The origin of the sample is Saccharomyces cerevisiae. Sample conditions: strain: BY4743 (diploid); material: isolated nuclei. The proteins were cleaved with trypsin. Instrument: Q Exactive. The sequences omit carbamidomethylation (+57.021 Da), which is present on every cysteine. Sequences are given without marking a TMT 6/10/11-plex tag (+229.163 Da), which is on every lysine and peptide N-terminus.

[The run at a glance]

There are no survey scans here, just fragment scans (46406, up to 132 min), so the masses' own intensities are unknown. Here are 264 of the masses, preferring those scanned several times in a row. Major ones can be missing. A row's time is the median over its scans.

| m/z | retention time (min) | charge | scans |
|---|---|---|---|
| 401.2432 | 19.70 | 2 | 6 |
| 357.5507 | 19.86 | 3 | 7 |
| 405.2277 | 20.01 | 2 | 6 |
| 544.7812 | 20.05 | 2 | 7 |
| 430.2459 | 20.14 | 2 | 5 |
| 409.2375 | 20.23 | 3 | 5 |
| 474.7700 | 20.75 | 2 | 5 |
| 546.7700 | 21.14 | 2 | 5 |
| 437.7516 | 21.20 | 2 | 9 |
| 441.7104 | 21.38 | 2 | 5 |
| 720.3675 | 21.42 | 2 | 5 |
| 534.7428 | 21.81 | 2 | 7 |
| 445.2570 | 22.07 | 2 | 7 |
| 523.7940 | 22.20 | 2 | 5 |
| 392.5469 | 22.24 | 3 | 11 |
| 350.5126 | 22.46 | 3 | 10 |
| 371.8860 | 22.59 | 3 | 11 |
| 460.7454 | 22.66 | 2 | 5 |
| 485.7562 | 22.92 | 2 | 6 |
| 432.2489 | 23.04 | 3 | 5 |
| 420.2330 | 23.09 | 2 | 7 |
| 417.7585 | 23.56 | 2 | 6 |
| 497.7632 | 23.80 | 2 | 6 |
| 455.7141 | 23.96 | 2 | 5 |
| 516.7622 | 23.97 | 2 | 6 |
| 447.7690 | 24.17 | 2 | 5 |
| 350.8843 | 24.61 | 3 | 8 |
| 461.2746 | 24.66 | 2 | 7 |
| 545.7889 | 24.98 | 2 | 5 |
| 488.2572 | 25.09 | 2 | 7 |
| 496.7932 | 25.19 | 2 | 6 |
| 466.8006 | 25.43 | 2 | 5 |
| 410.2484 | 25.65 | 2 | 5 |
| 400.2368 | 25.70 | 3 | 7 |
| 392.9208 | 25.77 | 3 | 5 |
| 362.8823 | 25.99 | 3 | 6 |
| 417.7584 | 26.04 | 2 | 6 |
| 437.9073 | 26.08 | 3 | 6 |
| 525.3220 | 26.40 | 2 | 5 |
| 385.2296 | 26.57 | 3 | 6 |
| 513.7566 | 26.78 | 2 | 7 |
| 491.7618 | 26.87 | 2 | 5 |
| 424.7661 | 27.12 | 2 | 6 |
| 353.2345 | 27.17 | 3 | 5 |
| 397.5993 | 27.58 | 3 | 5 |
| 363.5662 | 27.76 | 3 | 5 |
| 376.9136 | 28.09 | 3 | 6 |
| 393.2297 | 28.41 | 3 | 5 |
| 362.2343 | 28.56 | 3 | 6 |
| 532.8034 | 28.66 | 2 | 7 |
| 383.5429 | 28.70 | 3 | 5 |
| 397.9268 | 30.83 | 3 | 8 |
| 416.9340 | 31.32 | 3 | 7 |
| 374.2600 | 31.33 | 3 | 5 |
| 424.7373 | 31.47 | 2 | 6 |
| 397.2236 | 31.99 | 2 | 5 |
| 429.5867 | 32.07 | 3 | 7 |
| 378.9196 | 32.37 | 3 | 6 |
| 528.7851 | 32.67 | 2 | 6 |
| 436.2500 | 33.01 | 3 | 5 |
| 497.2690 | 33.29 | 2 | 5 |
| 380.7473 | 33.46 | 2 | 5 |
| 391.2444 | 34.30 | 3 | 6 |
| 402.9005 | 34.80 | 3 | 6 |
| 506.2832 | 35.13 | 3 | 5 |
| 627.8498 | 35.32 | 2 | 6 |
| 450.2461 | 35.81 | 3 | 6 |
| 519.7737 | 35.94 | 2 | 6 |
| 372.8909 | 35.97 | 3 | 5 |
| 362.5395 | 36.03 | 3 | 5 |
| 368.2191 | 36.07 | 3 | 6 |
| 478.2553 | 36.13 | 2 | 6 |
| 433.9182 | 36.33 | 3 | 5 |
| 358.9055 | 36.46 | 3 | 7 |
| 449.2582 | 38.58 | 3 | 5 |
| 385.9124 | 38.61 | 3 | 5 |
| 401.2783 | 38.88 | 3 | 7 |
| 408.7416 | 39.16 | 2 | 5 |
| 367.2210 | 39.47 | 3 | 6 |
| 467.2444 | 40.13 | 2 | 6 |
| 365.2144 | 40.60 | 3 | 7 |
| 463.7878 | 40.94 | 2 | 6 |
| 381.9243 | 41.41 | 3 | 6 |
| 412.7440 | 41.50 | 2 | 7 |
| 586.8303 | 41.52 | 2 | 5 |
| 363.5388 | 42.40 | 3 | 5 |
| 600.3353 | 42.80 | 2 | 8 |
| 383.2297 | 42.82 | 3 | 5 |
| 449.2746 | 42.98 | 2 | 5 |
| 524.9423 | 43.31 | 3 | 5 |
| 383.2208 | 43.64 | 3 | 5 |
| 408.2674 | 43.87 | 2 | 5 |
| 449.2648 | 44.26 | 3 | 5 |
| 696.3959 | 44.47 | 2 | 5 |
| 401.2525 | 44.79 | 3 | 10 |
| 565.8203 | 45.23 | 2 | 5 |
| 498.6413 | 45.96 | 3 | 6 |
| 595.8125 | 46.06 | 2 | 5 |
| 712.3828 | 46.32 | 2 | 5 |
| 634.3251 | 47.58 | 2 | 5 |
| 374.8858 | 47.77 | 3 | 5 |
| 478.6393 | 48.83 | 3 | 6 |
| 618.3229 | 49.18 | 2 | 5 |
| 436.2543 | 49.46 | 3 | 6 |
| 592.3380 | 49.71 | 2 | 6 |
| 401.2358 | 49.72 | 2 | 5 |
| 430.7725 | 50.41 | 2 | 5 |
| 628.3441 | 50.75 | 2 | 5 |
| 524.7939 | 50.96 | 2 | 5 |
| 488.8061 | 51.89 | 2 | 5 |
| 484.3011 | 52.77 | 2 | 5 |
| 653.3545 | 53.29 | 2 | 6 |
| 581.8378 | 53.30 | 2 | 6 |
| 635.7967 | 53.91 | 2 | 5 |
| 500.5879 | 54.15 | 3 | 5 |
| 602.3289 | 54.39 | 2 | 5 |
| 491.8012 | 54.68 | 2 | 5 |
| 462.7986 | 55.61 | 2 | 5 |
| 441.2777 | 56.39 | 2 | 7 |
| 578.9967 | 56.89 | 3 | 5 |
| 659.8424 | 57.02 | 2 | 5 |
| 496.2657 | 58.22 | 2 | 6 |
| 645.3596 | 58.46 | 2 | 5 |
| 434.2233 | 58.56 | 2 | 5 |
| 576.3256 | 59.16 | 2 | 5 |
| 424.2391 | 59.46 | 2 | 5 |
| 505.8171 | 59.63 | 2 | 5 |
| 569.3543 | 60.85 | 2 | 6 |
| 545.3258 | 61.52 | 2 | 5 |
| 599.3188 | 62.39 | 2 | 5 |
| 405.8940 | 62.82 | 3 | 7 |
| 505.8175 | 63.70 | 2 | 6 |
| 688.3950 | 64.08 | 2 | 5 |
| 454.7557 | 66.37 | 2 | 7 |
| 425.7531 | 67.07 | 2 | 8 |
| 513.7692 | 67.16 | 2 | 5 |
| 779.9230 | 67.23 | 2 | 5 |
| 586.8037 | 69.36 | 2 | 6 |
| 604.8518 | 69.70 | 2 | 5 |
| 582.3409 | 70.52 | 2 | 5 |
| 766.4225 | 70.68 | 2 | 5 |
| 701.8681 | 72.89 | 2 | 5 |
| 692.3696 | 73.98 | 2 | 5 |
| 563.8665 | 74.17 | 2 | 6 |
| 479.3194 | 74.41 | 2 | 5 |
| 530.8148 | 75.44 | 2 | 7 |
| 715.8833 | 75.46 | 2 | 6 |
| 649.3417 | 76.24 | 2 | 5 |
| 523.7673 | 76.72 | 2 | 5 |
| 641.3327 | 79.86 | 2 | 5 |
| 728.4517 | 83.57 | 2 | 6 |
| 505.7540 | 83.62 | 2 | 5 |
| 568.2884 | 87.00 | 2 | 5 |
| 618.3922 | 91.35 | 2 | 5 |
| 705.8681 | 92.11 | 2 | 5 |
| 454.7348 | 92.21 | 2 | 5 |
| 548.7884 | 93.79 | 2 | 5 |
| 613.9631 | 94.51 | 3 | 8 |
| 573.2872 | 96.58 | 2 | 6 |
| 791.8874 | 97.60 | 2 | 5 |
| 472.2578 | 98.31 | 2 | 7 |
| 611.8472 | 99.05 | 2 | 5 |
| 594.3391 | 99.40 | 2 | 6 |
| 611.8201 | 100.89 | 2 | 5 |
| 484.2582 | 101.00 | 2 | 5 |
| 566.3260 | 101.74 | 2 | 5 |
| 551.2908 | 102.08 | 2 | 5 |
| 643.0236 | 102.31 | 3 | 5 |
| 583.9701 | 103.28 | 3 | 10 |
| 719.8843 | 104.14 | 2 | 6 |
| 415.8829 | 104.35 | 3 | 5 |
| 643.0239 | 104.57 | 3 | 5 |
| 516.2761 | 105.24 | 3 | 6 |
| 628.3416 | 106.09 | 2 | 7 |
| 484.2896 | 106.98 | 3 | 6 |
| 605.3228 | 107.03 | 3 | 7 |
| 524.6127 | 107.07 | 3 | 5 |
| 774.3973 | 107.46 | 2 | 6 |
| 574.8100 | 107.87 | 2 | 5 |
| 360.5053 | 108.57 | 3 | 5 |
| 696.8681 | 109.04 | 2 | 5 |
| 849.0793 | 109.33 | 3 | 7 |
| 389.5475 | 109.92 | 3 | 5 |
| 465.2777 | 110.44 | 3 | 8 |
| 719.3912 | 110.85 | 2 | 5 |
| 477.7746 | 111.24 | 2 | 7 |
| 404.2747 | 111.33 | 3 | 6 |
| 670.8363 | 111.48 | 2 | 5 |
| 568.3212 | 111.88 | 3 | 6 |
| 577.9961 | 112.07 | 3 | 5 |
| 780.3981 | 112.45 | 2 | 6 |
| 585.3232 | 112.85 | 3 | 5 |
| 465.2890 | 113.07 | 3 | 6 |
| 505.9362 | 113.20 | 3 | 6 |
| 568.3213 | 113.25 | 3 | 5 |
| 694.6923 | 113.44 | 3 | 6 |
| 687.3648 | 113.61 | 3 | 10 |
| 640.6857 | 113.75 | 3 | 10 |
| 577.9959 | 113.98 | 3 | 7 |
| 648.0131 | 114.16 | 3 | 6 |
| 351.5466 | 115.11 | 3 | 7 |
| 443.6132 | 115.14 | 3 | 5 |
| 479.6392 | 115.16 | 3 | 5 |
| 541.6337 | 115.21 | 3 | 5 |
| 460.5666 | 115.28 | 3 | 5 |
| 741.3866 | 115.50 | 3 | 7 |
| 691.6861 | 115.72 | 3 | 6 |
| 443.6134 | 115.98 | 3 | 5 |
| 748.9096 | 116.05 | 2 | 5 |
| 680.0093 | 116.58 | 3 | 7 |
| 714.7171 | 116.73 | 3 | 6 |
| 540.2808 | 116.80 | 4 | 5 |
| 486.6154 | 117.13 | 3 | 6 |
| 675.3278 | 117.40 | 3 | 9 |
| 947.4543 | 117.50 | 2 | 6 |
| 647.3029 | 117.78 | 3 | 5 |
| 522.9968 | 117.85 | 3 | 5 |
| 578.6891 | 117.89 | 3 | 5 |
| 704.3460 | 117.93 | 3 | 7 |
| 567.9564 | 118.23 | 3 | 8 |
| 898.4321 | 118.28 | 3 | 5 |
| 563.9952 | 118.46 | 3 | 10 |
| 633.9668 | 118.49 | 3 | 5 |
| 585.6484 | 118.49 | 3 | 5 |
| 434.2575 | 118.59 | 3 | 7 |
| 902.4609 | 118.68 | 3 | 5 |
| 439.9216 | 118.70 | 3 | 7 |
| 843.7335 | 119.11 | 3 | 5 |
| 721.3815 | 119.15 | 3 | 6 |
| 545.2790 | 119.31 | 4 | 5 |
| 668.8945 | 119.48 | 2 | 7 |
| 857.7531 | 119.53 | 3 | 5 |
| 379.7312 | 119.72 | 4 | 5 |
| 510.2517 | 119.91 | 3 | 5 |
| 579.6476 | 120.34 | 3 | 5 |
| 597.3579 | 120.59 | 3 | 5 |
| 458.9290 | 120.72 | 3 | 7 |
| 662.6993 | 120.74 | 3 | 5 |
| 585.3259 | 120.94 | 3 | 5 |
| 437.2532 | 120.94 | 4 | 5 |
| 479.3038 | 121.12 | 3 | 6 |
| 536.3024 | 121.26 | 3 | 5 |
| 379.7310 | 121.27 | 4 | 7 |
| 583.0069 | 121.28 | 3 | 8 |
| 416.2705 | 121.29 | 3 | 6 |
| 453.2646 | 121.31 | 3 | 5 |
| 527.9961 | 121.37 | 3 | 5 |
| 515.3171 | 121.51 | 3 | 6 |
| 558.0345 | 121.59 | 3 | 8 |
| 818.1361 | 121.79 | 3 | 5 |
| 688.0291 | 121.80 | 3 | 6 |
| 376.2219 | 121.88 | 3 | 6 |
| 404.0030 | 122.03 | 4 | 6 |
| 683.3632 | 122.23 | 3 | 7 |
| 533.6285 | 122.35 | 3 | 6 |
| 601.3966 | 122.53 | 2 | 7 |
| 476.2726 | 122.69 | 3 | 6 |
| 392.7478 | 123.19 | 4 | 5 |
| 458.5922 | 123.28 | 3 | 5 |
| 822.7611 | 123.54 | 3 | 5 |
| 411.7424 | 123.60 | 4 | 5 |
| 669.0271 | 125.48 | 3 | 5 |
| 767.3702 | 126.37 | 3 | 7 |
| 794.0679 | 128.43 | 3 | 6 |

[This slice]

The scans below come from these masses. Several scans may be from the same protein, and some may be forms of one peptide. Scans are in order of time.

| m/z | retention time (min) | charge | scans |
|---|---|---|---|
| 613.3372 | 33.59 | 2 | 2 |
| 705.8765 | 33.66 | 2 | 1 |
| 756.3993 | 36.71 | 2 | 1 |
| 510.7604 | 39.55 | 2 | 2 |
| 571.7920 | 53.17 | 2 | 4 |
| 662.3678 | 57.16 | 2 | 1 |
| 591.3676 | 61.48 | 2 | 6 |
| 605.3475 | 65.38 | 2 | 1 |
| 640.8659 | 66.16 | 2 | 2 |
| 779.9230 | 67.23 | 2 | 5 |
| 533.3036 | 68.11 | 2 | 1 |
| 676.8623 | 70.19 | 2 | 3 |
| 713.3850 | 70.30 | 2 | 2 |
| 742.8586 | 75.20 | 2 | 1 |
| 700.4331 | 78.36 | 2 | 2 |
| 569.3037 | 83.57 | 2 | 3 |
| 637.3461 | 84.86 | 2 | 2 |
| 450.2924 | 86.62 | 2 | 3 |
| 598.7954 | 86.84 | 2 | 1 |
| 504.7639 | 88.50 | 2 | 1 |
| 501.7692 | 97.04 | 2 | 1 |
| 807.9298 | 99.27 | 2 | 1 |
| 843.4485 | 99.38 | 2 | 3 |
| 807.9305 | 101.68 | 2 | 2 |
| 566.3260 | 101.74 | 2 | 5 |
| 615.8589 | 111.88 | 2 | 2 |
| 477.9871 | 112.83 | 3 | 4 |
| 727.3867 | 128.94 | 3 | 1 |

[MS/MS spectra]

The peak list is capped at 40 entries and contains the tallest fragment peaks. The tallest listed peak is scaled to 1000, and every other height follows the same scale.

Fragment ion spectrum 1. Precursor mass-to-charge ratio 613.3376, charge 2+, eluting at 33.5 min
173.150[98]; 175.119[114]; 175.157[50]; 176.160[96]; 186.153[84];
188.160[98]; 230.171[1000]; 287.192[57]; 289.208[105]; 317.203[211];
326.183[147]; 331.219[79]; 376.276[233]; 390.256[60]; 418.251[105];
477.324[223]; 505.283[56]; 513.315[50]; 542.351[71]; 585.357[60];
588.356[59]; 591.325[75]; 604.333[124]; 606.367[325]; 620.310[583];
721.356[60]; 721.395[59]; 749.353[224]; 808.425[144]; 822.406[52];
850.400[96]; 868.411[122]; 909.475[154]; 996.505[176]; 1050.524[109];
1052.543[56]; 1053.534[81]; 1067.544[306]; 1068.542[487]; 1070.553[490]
Peptide call: STSDETK, very high, 99%
Identified fragments: 230.171 = intact tag, 620.310 = b4, 606.367 = y3, 376.276 = y1, 749.353 = b5, 477.324 = y2, 317.203 = b1, 909.475 = y6, 808.425 = y5, 604.333 = precursor-18^2, 418.251 = b2, 289.208 = a1, 850.400 = b6, 390.256 = a2, 721.356 = a5, 721.395 = y4, 588.356 = y3-18, 505.283 = b3, 822.406 = a6

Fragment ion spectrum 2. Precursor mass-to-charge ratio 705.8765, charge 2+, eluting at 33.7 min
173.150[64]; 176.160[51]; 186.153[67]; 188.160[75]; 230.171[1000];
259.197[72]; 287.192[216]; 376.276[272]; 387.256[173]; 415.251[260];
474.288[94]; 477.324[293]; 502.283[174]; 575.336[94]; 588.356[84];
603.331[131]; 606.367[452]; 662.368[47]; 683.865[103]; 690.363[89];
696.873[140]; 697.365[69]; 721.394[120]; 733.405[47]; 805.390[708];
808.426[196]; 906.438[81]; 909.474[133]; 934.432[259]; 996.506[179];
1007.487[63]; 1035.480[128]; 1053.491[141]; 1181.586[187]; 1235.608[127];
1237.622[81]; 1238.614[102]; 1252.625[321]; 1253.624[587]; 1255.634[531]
Relative to scan 1, the neutral mass is about 185.08 Da heavier. The peaks in common include that scan's y1, y2, y3, y4, y5 and y6. Moved by the same mass: scan 1's b1 to 502.283 (b3 here), b2 to 603.331 (b4 here), b3 to 690.363 (b5 here), b4 to 805.390 (b6 here), b5 to 934.432 (b7 here).
Peptide call: GQSTSDETK, very high, 99%
Identified fragments: 230.171 = intact tag, 805.390 = b6, 606.367 = y3, 477.324 = y2, 376.276 = y1, 415.251 = b2, 934.432 = b7, 287.192 = b1, 808.426 = y5, 996.506 = y7, 502.283 = b3, 387.256 = a2, 696.873 = precursor-18^2, 909.474 = y6, 603.331 = b4, 1035.480 = b8, 721.394 = y4, 575.336 = a4, 474.288 = a3, 690.363 = b5, 588.356 = y3-18, 906.438 = a7, 259.197 = a1, 697.365 = precursor-17^2, 1007.487 = a8, 662.368 = a5

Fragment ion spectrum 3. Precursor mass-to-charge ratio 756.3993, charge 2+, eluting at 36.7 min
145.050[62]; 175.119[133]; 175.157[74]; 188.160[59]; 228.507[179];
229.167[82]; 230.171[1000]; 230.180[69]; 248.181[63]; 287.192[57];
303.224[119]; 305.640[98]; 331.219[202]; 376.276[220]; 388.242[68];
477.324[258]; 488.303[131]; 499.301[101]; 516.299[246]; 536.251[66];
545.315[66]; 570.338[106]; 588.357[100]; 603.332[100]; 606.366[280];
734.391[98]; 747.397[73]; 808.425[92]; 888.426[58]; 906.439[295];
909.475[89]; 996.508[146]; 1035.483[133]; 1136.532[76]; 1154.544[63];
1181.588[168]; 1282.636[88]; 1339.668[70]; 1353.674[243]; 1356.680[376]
Compared with scan 2, the neutral mass is about 101.05 Da heavier. The peaks in common include scan 2's y1, y2, y3, y5, y6 and y7. Moved by the same mass: that scan's b1 to 388.242 (b2 here), b2 to 516.299 (b3 here), b3 to 603.332 (b4 here), b6 to 906.439 (b7 here), b7 to 1035.483 (b8 here).
Peptide call: TGQSTSDETK, very high, 99%
Identified fragments: 230.171 = intact tag, 906.439 = b7, 606.366 = y3, 477.324 = y2, 516.299 = b3, 376.276 = y1, 331.219 = b1, 1181.588 = y9, 996.508 = y7, 1035.483 = b8, 488.303 = a3, 303.224 = a1, 588.357 = y3-18, 603.332 = b4, 808.425 = y5, 909.475 = y6, 1136.532 = b9, 747.397 = precursor-18^2, 388.242 = b2, 888.426 = b7-18

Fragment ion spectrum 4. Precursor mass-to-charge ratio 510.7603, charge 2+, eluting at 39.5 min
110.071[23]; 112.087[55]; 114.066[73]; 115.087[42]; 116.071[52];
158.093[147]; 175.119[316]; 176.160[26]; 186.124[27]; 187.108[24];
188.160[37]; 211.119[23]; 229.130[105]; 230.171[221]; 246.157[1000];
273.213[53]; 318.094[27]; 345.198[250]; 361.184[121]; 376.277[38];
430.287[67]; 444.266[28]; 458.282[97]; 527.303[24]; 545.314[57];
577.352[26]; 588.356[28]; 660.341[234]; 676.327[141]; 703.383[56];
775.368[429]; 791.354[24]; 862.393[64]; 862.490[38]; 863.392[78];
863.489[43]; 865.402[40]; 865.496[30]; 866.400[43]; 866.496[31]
Peptide call: DISDDAR, very high, 99%
Identified fragments: 246.157 = y2, 775.368 = b5, 175.119 = y1, 345.198 = b1, 660.341 = b4, 230.171 = intact tag, 158.093 = y1-17, 676.327 = y6, 361.184 = y3, 229.130 = y2-17, 458.282 = b2, 430.287 = a2, 545.314 = b3, 112.087 = immonium R-17, 318.094 = int(SDD), 527.303 = b3-18

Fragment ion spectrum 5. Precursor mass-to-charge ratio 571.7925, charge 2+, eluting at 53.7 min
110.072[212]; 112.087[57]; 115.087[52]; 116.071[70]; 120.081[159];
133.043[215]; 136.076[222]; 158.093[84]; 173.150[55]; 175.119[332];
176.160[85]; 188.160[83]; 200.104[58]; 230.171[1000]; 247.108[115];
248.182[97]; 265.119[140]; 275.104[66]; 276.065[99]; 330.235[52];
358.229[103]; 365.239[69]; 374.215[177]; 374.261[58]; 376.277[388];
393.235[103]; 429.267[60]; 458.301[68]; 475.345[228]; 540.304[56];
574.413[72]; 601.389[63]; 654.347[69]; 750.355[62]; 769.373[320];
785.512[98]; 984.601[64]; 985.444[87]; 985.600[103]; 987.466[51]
Peptide call: YFNDAQR, high, 95%
Identified fragments: 230.171 = intact tag, 175.119 = y1, 769.373 = b4, 136.076 = immonium Y, 374.215 = y3, 120.081 = immonium F, 393.235 = b1, 158.093 = y1-17, 365.239 = a1, 654.347 = b3, 750.355 = y6, 112.087 = immonium R-17, 540.304 = b2

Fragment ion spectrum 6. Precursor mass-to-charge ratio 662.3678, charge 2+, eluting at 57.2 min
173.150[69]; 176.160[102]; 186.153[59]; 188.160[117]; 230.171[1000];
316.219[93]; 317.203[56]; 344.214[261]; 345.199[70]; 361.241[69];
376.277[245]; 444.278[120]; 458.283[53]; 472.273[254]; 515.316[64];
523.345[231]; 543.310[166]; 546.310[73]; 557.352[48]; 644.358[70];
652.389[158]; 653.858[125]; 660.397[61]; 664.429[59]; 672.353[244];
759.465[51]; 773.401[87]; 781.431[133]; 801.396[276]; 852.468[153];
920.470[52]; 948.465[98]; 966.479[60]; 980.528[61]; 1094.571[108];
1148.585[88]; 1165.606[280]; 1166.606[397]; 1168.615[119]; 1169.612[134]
Peptide call: NQAEEFK, very high, 99%
Identified fragments: 230.171 = intact tag, 801.396 = b5, 344.214 = b1, 472.273 = b2, 376.277 = y1, 672.353 = b4, 523.345 = y2, 543.310 = b3, 652.389 = y3, 852.468 = y5, 781.431 = y4, 653.858 = precursor-17^2, 444.278 = a2, 948.465 = b6, 316.219 = a1, 773.401 = a5, 644.358 = a4, 515.316 = a3, 980.528 = y6, 920.470 = a6

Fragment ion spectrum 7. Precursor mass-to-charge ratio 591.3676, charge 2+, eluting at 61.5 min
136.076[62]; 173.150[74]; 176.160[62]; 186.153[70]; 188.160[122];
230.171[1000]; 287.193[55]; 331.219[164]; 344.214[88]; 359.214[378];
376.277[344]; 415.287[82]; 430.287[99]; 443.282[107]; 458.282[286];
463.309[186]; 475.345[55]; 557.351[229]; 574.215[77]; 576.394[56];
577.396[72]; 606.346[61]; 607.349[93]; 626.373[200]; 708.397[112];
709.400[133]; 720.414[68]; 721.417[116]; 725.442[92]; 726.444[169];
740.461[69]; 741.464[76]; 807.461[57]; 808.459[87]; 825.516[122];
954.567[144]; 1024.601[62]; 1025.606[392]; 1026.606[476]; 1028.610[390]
Peptide call: GGVYTVK, moderate, 80%
Identified fragments: 230.171 = intact tag, 376.277 = y1, 443.282 = b3, 344.214 = b2, 415.287 = a3, 136.076 = immonium Y, 606.346 = b4, 576.394 = y3, 287.193 = b1, 475.345 = y2

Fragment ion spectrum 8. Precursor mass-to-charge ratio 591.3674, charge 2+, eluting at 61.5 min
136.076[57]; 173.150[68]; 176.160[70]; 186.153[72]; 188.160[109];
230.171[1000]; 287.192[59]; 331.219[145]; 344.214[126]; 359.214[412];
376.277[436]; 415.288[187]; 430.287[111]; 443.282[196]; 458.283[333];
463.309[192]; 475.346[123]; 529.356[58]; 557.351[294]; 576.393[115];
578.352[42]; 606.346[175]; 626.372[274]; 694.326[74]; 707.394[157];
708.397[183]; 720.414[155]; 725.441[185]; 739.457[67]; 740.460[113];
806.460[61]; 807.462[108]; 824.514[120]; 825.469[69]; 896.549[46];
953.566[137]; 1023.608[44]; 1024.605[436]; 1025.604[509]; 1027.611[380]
Peptide call: GGVYTVK, very high, 99%
Identified fragments: 230.171 = intact tag, 376.277 = y1, 443.282 = b3, 415.288 = a3, 606.346 = b4, 707.394 = b5, 344.214 = b2, 475.346 = y2, 576.393 = y3, 739.457 = y4, 806.460 = b6, 287.192 = b1, 136.076 = immonium Y, 578.352 = a4

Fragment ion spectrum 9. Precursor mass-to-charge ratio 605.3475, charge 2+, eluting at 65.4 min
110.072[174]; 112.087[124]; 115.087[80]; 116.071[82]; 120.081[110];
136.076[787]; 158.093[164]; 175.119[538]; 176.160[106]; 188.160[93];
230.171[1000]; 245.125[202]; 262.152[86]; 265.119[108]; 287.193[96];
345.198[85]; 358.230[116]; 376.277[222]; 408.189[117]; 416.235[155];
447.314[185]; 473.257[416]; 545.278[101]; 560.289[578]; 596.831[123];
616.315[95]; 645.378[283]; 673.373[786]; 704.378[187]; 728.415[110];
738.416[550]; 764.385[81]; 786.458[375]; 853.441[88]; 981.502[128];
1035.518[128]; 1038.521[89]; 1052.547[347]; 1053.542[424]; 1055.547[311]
Peptide call: ADEAFAK, moderate, 70%
Identified fragments: 230.171 = intact tag, 376.277 = y1, 447.314 = y2, 416.235 = b2, 596.831 = precursor-17^2, 120.081 = immonium F, 545.278 = b3, 616.315 = b4

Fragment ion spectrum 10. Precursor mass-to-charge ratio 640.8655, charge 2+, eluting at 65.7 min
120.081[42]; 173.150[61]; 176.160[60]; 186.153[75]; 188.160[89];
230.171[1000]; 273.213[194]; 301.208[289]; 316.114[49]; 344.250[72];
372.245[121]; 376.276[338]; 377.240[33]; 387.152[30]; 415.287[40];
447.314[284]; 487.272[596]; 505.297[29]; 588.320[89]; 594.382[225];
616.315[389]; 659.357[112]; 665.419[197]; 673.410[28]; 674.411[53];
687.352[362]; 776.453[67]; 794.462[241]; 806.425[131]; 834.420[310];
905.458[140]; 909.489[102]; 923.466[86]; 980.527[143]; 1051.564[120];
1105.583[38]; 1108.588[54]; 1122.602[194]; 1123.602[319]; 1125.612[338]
Peptide call: AADEAFAK, very high, 99%
Identified fragments: 230.171 = intact tag, 487.272 = b3, 616.315 = b4, 687.352 = b5, 376.276 = y1, 834.420 = b6, 301.208 = b1, 447.314 = y2, 794.462 = y5, 594.382 = y3, 665.419 = y4, 273.213 = a1, 980.527 = y7, 905.458 = b7, 806.425 = a6, 372.245 = b2, 659.357 = a5, 909.489 = y6, 588.320 = a4, 344.250 = a2, 776.453 = y5-18, 316.114 = int(ADE), 120.081 = immonium F, 387.152 = int(ADEA)

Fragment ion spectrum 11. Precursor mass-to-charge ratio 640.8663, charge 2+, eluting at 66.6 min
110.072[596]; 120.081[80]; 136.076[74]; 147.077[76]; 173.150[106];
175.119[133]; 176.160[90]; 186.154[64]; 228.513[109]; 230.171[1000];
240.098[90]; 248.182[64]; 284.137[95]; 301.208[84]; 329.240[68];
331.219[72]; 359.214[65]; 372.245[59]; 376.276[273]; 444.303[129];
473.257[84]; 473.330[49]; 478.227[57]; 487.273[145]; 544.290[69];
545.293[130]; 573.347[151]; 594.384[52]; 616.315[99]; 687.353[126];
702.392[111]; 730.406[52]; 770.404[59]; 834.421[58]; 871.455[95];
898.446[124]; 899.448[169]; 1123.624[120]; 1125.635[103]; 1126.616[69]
Same precursor as scan 10. Recurring here: that scan's b1, b2, b3, b4, b5, b6, y1 and y3.
Peptide call: AADEAFAK, very high, 99%
Identified fragments: 230.171 = intact tag, 376.276 = y1, 487.273 = b3, 687.353 = b5, 616.315 = b4, 301.208 = b1, 120.081 = immonium F, 372.245 = b2, 834.421 = b6, 594.384 = y3

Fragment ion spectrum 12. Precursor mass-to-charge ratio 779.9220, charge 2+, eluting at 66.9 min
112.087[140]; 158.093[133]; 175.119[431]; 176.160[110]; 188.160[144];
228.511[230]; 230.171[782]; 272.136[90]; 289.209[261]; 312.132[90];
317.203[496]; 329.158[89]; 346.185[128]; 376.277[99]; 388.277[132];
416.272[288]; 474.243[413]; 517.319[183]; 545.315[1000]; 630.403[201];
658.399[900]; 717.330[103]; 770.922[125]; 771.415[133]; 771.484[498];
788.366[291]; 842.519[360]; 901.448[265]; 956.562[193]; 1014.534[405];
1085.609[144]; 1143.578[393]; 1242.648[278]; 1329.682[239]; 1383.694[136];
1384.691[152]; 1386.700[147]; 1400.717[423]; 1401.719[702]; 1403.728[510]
Peptide call: SVEIIANEQGNR, very high, 99%
Identified fragments: 545.315 = b3, 658.399 = b4, 230.171 = intact tag, 771.484 = b5, 317.203 = b1, 175.119 = y1, 474.243 = y4, 1014.534 = y9, 1143.578 = y10, 842.519 = b6, 788.366 = y7, 416.272 = b2, 1242.648 = y11, 901.448 = y8, 289.209 = a1, 630.403 = a4, 956.562 = b7, 517.319 = a3, 1085.609 = b8, 112.087 = immonium R-17, 158.093 = y1-17, 771.415 = precursor-17^2, 388.277 = a2, 346.185 = y3, 770.922 = precursor-18^2, 717.330 = y6, 272.136 = y2-17, 329.158 = y3-17

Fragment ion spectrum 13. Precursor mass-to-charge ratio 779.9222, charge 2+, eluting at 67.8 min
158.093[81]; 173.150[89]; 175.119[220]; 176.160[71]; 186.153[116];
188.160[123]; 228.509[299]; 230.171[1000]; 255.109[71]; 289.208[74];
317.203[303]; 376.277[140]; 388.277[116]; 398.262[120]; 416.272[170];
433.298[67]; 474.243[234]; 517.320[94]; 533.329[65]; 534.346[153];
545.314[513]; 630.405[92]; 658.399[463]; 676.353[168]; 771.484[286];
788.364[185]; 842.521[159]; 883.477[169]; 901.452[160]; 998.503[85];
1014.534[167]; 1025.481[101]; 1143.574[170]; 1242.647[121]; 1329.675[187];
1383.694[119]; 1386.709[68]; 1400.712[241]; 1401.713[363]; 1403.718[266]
Same precursor as scan 12. Shared peaks include scan 12's b6, y1, y4, y7, y8, y9, y10 and y11.
Peptide call: SVEIIANEQGNR, very high, 99%
Identified fragments: 230.171 = intact tag, 545.314 = b3, 658.399 = b4, 317.203 = b1, 771.484 = b5, 474.243 = y4, 175.119 = y1, 788.364 = y7, 416.272 = b2, 1143.574 = y10, 1014.534 = y9, 901.452 = y8, 842.521 = b6, 1242.647 = y11, 398.262 = b2-18, 388.277 = a2, 517.320 = a3, 630.405 = a4, 158.093 = y1-17, 289.208 = a1

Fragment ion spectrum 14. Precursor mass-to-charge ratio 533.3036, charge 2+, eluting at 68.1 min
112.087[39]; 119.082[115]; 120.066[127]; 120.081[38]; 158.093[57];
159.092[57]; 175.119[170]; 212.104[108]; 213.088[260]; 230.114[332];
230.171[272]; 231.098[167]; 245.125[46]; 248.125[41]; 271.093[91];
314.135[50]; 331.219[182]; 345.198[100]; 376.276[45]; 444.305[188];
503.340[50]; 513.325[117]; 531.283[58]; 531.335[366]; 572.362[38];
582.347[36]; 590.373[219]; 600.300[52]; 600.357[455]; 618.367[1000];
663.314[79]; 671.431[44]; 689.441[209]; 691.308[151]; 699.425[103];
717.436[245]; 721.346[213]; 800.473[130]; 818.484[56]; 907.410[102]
Peptide call: TLSSVTQT, very high, 99%
Identified fragments: 618.367 = b4, 600.357 = b4-18, 531.335 = b3, 230.114 = y2-18, 230.171 = intact tag, 717.436 = b5, 590.373 = a4, 689.441 = a5, 444.305 = b2, 331.219 = b1, 231.098 = y2-17, 800.473 = b6-18, 120.066 = y1, 513.325 = b3-18, 699.425 = b5-18, 818.484 = b6, 503.340 = a3, 248.125 = y2

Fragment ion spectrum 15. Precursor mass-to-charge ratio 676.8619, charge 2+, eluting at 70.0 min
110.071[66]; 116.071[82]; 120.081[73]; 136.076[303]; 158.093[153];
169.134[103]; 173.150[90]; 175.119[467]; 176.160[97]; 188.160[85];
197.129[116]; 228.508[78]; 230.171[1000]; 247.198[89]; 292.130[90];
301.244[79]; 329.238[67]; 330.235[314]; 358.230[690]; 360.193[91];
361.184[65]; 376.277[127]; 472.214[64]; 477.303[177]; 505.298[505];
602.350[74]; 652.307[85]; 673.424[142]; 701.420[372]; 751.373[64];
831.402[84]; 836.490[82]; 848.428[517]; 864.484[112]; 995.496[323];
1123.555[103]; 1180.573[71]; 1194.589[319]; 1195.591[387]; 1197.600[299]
Peptide call: QFPVYQGER, very high, 99%
Identified fragments: 230.171 = intact tag, 358.230 = b1, 848.428 = y7, 505.298 = b2, 175.119 = y1, 701.420 = b4, 995.496 = y8, 330.235 = a1, 136.076 = immonium Y, 477.303 = a2, 158.093 = y1-17, 673.424 = a4, 197.129 = int(PV), 864.484 = b5, 169.134 = int(PV-28), 360.193 = int(PVY), 292.130 = int(YQ), 652.307 = y5, 831.402 = y7-17, 836.490 = a5, 602.350 = b3, 120.081 = immonium F, 361.184 = y3, 472.214 = y4-17, 751.373 = y6

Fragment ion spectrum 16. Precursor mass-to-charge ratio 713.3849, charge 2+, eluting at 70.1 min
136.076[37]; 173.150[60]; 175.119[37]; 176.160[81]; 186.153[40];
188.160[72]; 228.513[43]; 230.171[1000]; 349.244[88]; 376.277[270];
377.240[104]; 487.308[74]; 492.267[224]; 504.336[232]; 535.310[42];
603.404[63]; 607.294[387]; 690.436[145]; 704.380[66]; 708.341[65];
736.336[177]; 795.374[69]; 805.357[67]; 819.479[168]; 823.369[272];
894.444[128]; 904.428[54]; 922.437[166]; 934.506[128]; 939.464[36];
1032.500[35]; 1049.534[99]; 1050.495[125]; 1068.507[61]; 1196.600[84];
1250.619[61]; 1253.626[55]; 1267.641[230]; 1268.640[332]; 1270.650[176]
Peptide call: FDDESVQK, very high, 99%
Identified fragments: 230.171 = intact tag, 607.294 = b3, 823.369 = b5, 376.277 = y1, 504.336 = y2, 492.267 = b2, 736.336 = b4, 819.479 = y5, 922.437 = b6, 690.436 = y4, 934.506 = y6, 894.444 = a6, 1050.495 = b7, 377.240 = b1, 1049.534 = y7, 349.244 = a1, 487.308 = y2-17, 795.374 = a5, 805.357 = b5-18, 704.380 = precursor-18^2, 708.341 = a4, 603.404 = y3, 904.428 = b6-18

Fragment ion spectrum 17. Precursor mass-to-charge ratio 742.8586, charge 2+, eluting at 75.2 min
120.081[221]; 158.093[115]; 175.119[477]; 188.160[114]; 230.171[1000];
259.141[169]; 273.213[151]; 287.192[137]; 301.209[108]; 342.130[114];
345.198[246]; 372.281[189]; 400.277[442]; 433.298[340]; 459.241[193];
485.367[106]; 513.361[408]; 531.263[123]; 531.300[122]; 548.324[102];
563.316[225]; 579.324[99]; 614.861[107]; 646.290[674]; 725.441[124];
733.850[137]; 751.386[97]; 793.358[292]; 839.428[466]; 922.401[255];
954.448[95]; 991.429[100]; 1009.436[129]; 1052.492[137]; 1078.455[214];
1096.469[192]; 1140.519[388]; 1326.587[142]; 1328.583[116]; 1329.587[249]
Peptide call: DGEDFESSLTR, very high, 99%
Identified fragments: 230.171 = intact tag, 646.290 = b4, 175.119 = y1, 839.428 = y7, 1140.519 = y10, 793.358 = b5, 922.401 = b6, 345.198 = b1, 563.316 = y5, 120.081 = immonium F, 1078.455 = b8-18, 1096.469 = b8, 259.141 = y2-17, 733.850 = precursor-18^2, 1009.436 = b7, 531.263 = b3, 158.093 = y1-17, 991.429 = b7-18, 954.448 = y8

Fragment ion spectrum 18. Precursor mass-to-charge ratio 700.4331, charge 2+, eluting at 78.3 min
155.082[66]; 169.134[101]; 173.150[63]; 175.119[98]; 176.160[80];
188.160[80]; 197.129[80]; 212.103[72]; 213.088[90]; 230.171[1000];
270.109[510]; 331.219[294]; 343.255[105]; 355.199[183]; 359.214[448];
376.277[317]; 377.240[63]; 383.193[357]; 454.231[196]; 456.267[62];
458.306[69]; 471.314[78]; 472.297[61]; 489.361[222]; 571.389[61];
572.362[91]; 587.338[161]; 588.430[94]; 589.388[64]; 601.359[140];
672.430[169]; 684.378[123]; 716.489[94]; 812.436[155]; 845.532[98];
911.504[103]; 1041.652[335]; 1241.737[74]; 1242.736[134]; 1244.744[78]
Peptide call: EPVEQVLK, very high, 99%
Identified fragments: 230.171 = intact tag, 359.214 = b1, 1041.652 = y7, 376.277 = y1, 331.219 = a1, 489.361 = y2, 454.231 = int(PVEQ), 812.436 = b5, 684.378 = b4, 911.504 = b6, 845.532 = y5, 716.489 = y4, 588.430 = y3, 456.267 = b2

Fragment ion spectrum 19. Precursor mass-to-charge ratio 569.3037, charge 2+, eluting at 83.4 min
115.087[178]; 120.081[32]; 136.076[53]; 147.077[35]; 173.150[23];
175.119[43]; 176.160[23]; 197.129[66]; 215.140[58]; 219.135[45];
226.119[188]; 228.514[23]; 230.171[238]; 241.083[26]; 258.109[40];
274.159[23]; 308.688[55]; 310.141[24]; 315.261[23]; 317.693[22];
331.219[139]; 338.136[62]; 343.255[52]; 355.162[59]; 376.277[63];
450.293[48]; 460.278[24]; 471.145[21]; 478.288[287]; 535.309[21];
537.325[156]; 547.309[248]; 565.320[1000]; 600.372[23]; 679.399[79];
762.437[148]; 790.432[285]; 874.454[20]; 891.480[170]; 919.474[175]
Peptide call: TFSPQEIS, high, 95%
Identified fragments: 565.320 = b3, 478.288 = b2, 790.432 = b5, 547.309 = b3-18, 230.171 = intact tag, 226.119 = int(PQ), 919.474 = b6, 891.480 = a6, 537.325 = a3, 762.437 = a5, 331.219 = b1, 355.162 = int(PQE), 450.293 = a2, 219.135 = y2, 258.109 = int(QE), 120.081 = immonium F, 460.278 = b2-18

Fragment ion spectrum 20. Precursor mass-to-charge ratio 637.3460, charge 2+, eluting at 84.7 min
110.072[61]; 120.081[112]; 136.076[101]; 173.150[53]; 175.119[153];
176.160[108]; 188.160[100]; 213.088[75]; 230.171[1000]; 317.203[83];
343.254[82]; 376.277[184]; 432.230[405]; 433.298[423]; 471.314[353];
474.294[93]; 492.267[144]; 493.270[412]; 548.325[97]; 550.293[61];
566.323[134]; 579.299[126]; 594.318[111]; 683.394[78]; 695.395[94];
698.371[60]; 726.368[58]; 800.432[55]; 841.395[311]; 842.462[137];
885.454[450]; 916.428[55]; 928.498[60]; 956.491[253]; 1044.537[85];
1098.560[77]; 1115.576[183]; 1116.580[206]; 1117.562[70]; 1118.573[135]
Peptide call: SDFFDGK, very high, 99%
Identified fragments: 230.171 = intact tag, 433.298 = y2, 432.230 = b2, 841.395 = b5, 376.277 = y1, 842.462 = y5, 579.299 = b3, 120.081 = immonium F, 548.325 = y3, 695.395 = y4, 317.203 = b1, 698.371 = a4, 726.368 = b4

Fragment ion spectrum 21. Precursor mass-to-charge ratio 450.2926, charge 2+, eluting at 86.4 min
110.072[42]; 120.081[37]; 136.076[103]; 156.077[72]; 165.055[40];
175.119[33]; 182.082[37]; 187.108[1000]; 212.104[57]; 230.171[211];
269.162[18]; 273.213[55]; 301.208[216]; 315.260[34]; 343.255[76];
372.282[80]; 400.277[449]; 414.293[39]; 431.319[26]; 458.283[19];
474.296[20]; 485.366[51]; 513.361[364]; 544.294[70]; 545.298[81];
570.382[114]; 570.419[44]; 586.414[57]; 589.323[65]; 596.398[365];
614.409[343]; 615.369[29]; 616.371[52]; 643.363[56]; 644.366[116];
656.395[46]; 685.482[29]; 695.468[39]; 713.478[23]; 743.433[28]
Peptide call: AVITVPA, high, 95%
Identified fragments: 187.108 = y2, 400.277 = b2, 596.398 = b4-18, 513.361 = b3, 614.409 = b4, 301.208 = b1, 230.171 = intact tag, 372.282 = a2, 586.414 = a4, 273.213 = a1, 485.366 = a3, 695.468 = b5-18, 685.482 = a5, 713.478 = b5

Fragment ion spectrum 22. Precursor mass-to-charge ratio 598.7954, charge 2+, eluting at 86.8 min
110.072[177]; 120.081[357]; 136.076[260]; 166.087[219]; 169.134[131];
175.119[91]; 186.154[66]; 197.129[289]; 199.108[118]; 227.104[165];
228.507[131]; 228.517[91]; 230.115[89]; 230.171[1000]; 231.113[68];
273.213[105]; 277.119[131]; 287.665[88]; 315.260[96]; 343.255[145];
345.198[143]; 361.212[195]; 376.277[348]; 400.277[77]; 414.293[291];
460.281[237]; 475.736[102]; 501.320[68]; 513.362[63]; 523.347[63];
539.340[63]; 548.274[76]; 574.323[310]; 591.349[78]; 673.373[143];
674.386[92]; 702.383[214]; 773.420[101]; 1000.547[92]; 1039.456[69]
Peptide call: MVNQAEEF, very high, 99%
Identified fragments: 230.171 = intact tag, 120.081 = immonium F, 574.323 = b3, 460.281 = b2, 166.087 = y1, 702.383 = b4, 361.212 = b1, 277.119 = y2-18, 773.420 = b5, 674.386 = a4

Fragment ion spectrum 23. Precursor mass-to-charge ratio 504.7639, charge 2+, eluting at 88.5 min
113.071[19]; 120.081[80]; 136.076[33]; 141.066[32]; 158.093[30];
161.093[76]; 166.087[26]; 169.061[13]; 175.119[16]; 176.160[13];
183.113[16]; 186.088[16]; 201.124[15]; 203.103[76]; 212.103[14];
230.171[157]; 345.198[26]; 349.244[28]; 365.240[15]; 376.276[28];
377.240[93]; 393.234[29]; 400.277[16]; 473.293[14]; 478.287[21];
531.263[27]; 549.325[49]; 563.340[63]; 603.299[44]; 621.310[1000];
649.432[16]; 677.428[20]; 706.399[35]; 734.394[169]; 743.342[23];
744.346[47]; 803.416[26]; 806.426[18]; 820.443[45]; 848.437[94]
Peptide call: FEDLNAA, moderate, 80%
Identified fragments: 621.310 = b3, 734.394 = b4, 230.171 = intact tag, 848.437 = b5, 377.240 = b1, 120.081 = immonium F, 161.093 = y2, 820.443 = a5, 603.299 = b3-18, 706.399 = a4, 158.093 = int(NA-28), 349.244 = a1, 478.287 = a2, 186.088 = int(NA)

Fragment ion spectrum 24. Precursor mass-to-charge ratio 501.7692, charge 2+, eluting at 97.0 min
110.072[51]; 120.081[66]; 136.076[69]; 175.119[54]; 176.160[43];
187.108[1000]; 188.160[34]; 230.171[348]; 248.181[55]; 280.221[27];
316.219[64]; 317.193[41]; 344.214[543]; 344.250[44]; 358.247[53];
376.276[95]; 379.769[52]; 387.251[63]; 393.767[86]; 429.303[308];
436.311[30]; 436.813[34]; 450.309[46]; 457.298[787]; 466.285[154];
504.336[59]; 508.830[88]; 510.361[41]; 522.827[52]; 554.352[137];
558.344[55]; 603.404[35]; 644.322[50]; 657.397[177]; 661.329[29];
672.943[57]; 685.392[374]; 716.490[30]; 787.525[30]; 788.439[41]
Peptide call: NIPMMPA, high, 90%
Identified fragments: 187.108 = y2, 457.298 = b2, 344.214 = b1, 685.392 = b4, 230.171 = intact tag, 429.303 = a2, 657.397 = a4, 554.352 = b3, 316.219 = a1

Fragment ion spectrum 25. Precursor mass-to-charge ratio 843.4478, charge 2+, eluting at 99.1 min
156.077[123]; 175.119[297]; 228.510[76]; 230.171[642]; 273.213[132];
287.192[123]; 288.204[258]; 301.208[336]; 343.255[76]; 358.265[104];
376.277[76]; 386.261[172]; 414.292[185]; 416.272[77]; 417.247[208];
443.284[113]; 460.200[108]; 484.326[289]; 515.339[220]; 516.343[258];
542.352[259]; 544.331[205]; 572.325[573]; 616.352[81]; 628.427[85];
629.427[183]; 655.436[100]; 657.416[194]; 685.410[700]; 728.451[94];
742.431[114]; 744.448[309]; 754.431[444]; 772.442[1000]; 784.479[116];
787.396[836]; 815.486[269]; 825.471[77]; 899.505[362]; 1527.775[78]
Peptide call: ALQIEDPSADELR, very high, 99%
Identified fragments: 787.396 = y7, 230.171 = intact tag, 899.505 = b6, 301.208 = b1, 175.119 = y1, 542.352 = b3, 288.204 = y2, 417.247 = y3, 414.292 = b2, 273.213 = a1, 784.479 = b5, 655.436 = b4

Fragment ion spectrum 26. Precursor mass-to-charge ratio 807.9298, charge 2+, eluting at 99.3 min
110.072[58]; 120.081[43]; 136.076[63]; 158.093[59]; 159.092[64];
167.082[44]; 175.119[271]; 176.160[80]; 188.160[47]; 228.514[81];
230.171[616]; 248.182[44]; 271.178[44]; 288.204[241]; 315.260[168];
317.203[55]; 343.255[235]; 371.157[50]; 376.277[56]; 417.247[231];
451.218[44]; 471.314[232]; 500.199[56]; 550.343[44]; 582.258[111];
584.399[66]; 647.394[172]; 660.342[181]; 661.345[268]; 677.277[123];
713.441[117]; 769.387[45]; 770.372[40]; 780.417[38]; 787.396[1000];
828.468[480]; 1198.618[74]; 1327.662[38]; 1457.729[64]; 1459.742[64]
Relative to scan 25, the neutral mass is about 71.04 Da lighter. Recurring here: that scan's y1, y2, y3 and y7. Shifted by that mass: that scan's b2 to 343.255 (b1 here), b3 to 471.314 (b2 here), b4 to 584.399 (b3 here), b5 to 713.441 (b4 here), b6 to 828.468 (b5 here).
Peptide call: LQIEDPSADELR, very high, 99%
Identified fragments: 787.396 = y7, 230.171 = intact tag, 828.468 = b5, 175.119 = y1, 288.204 = y2, 343.255 = b1, 471.314 = b2, 417.247 = y3, 315.260 = a1, 713.441 = b4, 1198.618 = b9, 584.399 = b3, 158.093 = y1-17, 500.199 = int(PSADE), 371.157 = int(DPSA), 769.387 = y7-18, 271.178 = y2-17, 770.372 = y7-17, 1327.662 = b10

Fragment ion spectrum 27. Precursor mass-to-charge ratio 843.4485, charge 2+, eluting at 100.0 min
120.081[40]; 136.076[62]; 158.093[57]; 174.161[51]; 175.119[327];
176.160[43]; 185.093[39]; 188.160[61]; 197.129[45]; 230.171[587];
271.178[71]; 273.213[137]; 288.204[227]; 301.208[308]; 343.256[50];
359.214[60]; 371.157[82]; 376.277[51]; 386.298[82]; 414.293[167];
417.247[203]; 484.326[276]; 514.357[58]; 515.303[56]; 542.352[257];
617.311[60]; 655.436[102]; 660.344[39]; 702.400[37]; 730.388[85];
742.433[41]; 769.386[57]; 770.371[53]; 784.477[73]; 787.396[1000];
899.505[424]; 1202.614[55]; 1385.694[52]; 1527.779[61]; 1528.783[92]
Same precursor as scan 25. Recurring here: that scan's b3, b4, b5, b6, y1, y2, y3 and y7.
Peptide call: ALQIEDPSADELR, very high, 99%
Identified fragments: 787.396 = y7, 230.171 = intact tag, 899.505 = b6, 175.119 = y1, 301.208 = b1, 542.352 = b3, 288.204 = y2, 417.247 = y3, 414.293 = b2, 273.213 = a1, 655.436 = b4, 386.298 = a2, 371.157 = int(DPSA), 784.477 = b5, 271.178 = y2-17, 514.357 = a3, 158.093 = y1-17, 769.386 = y7-18, 770.371 = y7-17, 1385.694 = y12, 185.093 = int(PS)

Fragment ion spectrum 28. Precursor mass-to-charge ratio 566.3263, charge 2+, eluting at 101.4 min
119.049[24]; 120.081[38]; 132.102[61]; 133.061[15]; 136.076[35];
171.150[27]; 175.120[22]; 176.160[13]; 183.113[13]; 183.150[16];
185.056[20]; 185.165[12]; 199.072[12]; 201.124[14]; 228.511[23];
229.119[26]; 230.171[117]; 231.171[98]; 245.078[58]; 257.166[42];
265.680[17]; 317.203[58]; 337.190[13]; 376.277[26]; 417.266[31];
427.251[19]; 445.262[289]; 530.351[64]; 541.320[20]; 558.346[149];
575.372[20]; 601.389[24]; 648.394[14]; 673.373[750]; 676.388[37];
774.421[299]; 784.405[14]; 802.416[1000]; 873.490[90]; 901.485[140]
Peptide call: SQIDEVVL, very high, 99%
Identified fragments: 802.416 = b5, 673.373 = b4, 774.421 = a5, 445.262 = b2, 558.346 = b3, 901.485 = b6, 230.171 = intact tag, 231.171 = y2, 873.490 = a6, 530.351 = a3, 132.102 = y1, 317.203 = b1, 245.078 = int(DE), 417.266 = a2, 229.119 = int(ID), 541.320 = b3-17, 427.251 = b2-18, 201.124 = int(ID-28), 784.405 = b5-18

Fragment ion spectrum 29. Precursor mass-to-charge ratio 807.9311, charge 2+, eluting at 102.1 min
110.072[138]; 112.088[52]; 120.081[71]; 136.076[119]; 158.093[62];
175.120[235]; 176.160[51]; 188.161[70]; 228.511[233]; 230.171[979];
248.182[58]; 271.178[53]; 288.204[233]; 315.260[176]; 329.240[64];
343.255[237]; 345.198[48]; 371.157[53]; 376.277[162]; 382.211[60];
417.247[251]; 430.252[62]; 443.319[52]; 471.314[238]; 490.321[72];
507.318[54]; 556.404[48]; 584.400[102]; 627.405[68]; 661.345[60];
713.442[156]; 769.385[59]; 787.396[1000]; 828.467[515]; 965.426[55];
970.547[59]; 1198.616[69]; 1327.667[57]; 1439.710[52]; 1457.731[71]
Same precursor as scan 26, but 3 min later. Recurring here: scan 26's b4, b5, b9, b10, y1, y2, y3 and y7.
Peptide call: LQIEDPSADELR, very high, 99%
Identified fragments: 787.396 = y7, 230.171 = intact tag, 828.467 = b5, 417.247 = y3, 471.314 = b2, 343.255 = b1, 175.120 = y1, 288.204 = y2, 315.260 = a1, 713.442 = b4, 584.400 = b3, 1198.616 = b9, 158.093 = y1-17, 769.385 = y7-18, 1327.667 = b10, 371.157 = int(DPSA), 271.178 = y2-17, 112.088 = immonium R-17, 443.319 = a2, 556.404 = a3

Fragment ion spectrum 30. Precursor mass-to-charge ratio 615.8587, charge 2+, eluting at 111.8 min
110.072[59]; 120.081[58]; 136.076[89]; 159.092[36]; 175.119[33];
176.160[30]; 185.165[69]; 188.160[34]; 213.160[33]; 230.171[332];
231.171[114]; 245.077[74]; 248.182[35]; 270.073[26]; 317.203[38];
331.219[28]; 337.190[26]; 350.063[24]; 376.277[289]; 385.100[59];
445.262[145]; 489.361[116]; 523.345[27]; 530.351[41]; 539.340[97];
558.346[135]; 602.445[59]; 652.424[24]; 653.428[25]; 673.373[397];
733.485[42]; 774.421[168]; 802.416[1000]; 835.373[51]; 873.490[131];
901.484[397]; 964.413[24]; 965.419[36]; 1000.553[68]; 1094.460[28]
Relative to scan 28, the neutral mass is about 99.06 Da heavier. Recurring here: that scan's b1, b2, b3, b4, b5 and b6. Moved by the same mass: scan 28's y1 to 231.171 (y2 here).
Peptide call: SQIDEVVLV, very high, 99%
Identified fragments: 802.416 = b5, 673.373 = b4, 901.484 = b6, 230.171 = intact tag, 774.421 = a5, 445.262 = b2, 558.346 = b3, 873.490 = a6, 231.171 = y2, 245.077 = int(DE), 1000.553 = b7, 530.351 = a3, 317.203 = b1, 213.160 = y2-18

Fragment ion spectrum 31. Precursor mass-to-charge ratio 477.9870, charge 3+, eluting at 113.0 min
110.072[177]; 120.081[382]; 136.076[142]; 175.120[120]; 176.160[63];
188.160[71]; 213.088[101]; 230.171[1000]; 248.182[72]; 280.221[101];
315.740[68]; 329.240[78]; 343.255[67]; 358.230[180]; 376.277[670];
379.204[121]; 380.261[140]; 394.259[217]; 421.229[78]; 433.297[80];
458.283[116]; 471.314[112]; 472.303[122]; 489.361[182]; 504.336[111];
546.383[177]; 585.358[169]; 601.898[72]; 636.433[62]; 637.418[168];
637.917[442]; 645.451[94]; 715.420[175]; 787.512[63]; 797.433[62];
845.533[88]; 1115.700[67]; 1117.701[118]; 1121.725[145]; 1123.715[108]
Peptide call: KAEVGLK, very high, 99%
Identified fragments: 230.171 = intact tag, 376.277 = y1, 394.259 = b3^2, 489.361 = y2, 546.383 = y3, 472.303 = b5^2, 645.451 = y4, 845.533 = y6, 787.512 = b3

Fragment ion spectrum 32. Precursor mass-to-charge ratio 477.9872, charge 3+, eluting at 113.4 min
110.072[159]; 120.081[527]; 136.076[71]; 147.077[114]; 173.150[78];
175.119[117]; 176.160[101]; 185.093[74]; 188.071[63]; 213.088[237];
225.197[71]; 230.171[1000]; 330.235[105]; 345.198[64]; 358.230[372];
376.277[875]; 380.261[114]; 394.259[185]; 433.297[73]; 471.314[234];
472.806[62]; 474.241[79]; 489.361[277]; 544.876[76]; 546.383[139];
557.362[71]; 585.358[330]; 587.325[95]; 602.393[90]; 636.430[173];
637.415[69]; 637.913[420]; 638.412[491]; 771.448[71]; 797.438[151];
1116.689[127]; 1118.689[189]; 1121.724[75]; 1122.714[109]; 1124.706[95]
Same precursor as scan 31 and at about the same time. Shared peaks include that scan's b3^2, y1, y2 and y3.
Peptide call: KAEVGLK, very high, 98%
Identified fragments: 230.171 = intact tag, 376.277 = y1, 489.361 = y2, 394.259 = b3^2, 546.383 = y3

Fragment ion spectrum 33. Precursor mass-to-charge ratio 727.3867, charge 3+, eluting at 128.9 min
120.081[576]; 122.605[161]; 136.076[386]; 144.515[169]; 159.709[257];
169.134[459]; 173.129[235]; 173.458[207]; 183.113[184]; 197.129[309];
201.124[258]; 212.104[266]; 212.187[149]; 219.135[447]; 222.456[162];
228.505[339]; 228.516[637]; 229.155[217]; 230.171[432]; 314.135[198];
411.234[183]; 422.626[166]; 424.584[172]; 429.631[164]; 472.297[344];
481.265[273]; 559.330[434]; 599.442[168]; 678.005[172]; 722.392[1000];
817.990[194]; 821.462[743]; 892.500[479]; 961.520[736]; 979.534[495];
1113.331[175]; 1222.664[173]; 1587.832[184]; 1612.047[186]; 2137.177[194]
Peptide call: LESYVASIEQTVTDPVLS, high, 90%
Identified fragments: 722.392 = b4, 821.462 = b5, 961.520 = b7-18, 979.534 = b7, 892.500 = b6, 169.134 = int(PV-28), 219.135 = y2, 559.330 = b3, 230.171 = intact tag, 136.076 = immonium Y, 472.297 = b2, 197.129 = int(PV), 201.124 = y2-18, 314.135 = int(TDP)

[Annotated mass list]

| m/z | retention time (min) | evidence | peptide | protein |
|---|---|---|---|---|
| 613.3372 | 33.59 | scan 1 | STSDETK | SSB2 (or a close relative) |
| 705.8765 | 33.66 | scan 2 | GQSTSDETK | SSB2 (or a close relative) |
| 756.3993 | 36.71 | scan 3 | TGQSTSDETK | SSB2 (or a close relative) |
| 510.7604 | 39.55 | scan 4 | DISDDAR | SSB2 (or a close relative) |
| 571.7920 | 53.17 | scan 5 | YFNDAQR | SSB2 (or a close relative) |
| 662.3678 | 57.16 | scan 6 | NQAEEFK | SSB2 (or a close relative) |
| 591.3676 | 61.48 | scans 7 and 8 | GGVYTVK | SSB2 (or a close relative) |
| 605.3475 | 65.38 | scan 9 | ADEAFAK (uncertain) | SSB2 (or a close relative), if the peptide is right |
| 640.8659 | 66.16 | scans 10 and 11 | AADEAFAK | SSB2 (or a close relative) |
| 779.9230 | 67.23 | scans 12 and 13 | SVEIIANEQGNR | SSB2 (or a close relative) |
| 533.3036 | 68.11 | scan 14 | TLSSVTQT | SSB2 (or a close relative) |
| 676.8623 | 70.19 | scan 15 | QFPVYQGER | SSB2 (or a close relative) |
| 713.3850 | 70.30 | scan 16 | FDDESVQK | SSB2 (or a close relative) |
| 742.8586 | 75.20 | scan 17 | DGEDFESSLTR | SSB2 (or a close relative) |
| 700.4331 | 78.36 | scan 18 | EPVEQVLK | SSB2 (or a close relative) |
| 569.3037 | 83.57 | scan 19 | TFSPQEIS | SSB2 (or a close relative) |
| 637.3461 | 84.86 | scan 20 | SDFFDGK | SSB2 (or a close relative) |
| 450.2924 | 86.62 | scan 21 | AVITVPA | SSB2 (or a close relative) |
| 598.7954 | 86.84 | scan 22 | MVNQAEEF | SSB2 (or a close relative) |
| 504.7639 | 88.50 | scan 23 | FEDLNAA (uncertain) | SSB2 (or a close relative), if the peptide is right |
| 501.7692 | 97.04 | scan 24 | NIPMMPA | SSB2 (or a close relative) |
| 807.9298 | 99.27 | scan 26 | LQIEDPSADELR | SSB2 (or a close relative) |
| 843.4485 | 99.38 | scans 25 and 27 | ALQIEDPSADELR | SSB2 (or a close relative) |
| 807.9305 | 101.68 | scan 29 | LQIEDPSADELR | SSB2 (or a close relative) |
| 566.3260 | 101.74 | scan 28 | SQIDEVVL | SSB2 (or a close relative) |
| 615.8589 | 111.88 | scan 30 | SQIDEVVLV | SSB2 (or a close relative) |
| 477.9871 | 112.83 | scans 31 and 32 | KAEVGLK | SSB2 (or a close relative) |
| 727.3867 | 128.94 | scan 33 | LESYVASIEQTVTDPVLS | SSB2 (or a close relative) |

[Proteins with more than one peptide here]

- Scans 1, 2, 3, 4, 5, 6, 8, 10, 11, 12, 13, 14, 15, 16, 17, 18, 19, 20, 21, 22, 24, 25, 26, 27, 28, 29, 30, 31, 32 and 33: 25 peptides of Ribosome-associated molecular chaperone SSB2 (SSB2, P40150). These scans cover residues 27-38, 80-87, 115-122, 144-157, 217-223, 255-261, 276-283, 292-302, 318-325, 332-340, 354-360, 384-393, 443-451, 467-473, 522-538, 546-563 and 584-603 of its 613 residues. Each could also come from a close relative. Scans 7, 9 and 23 may belong here too.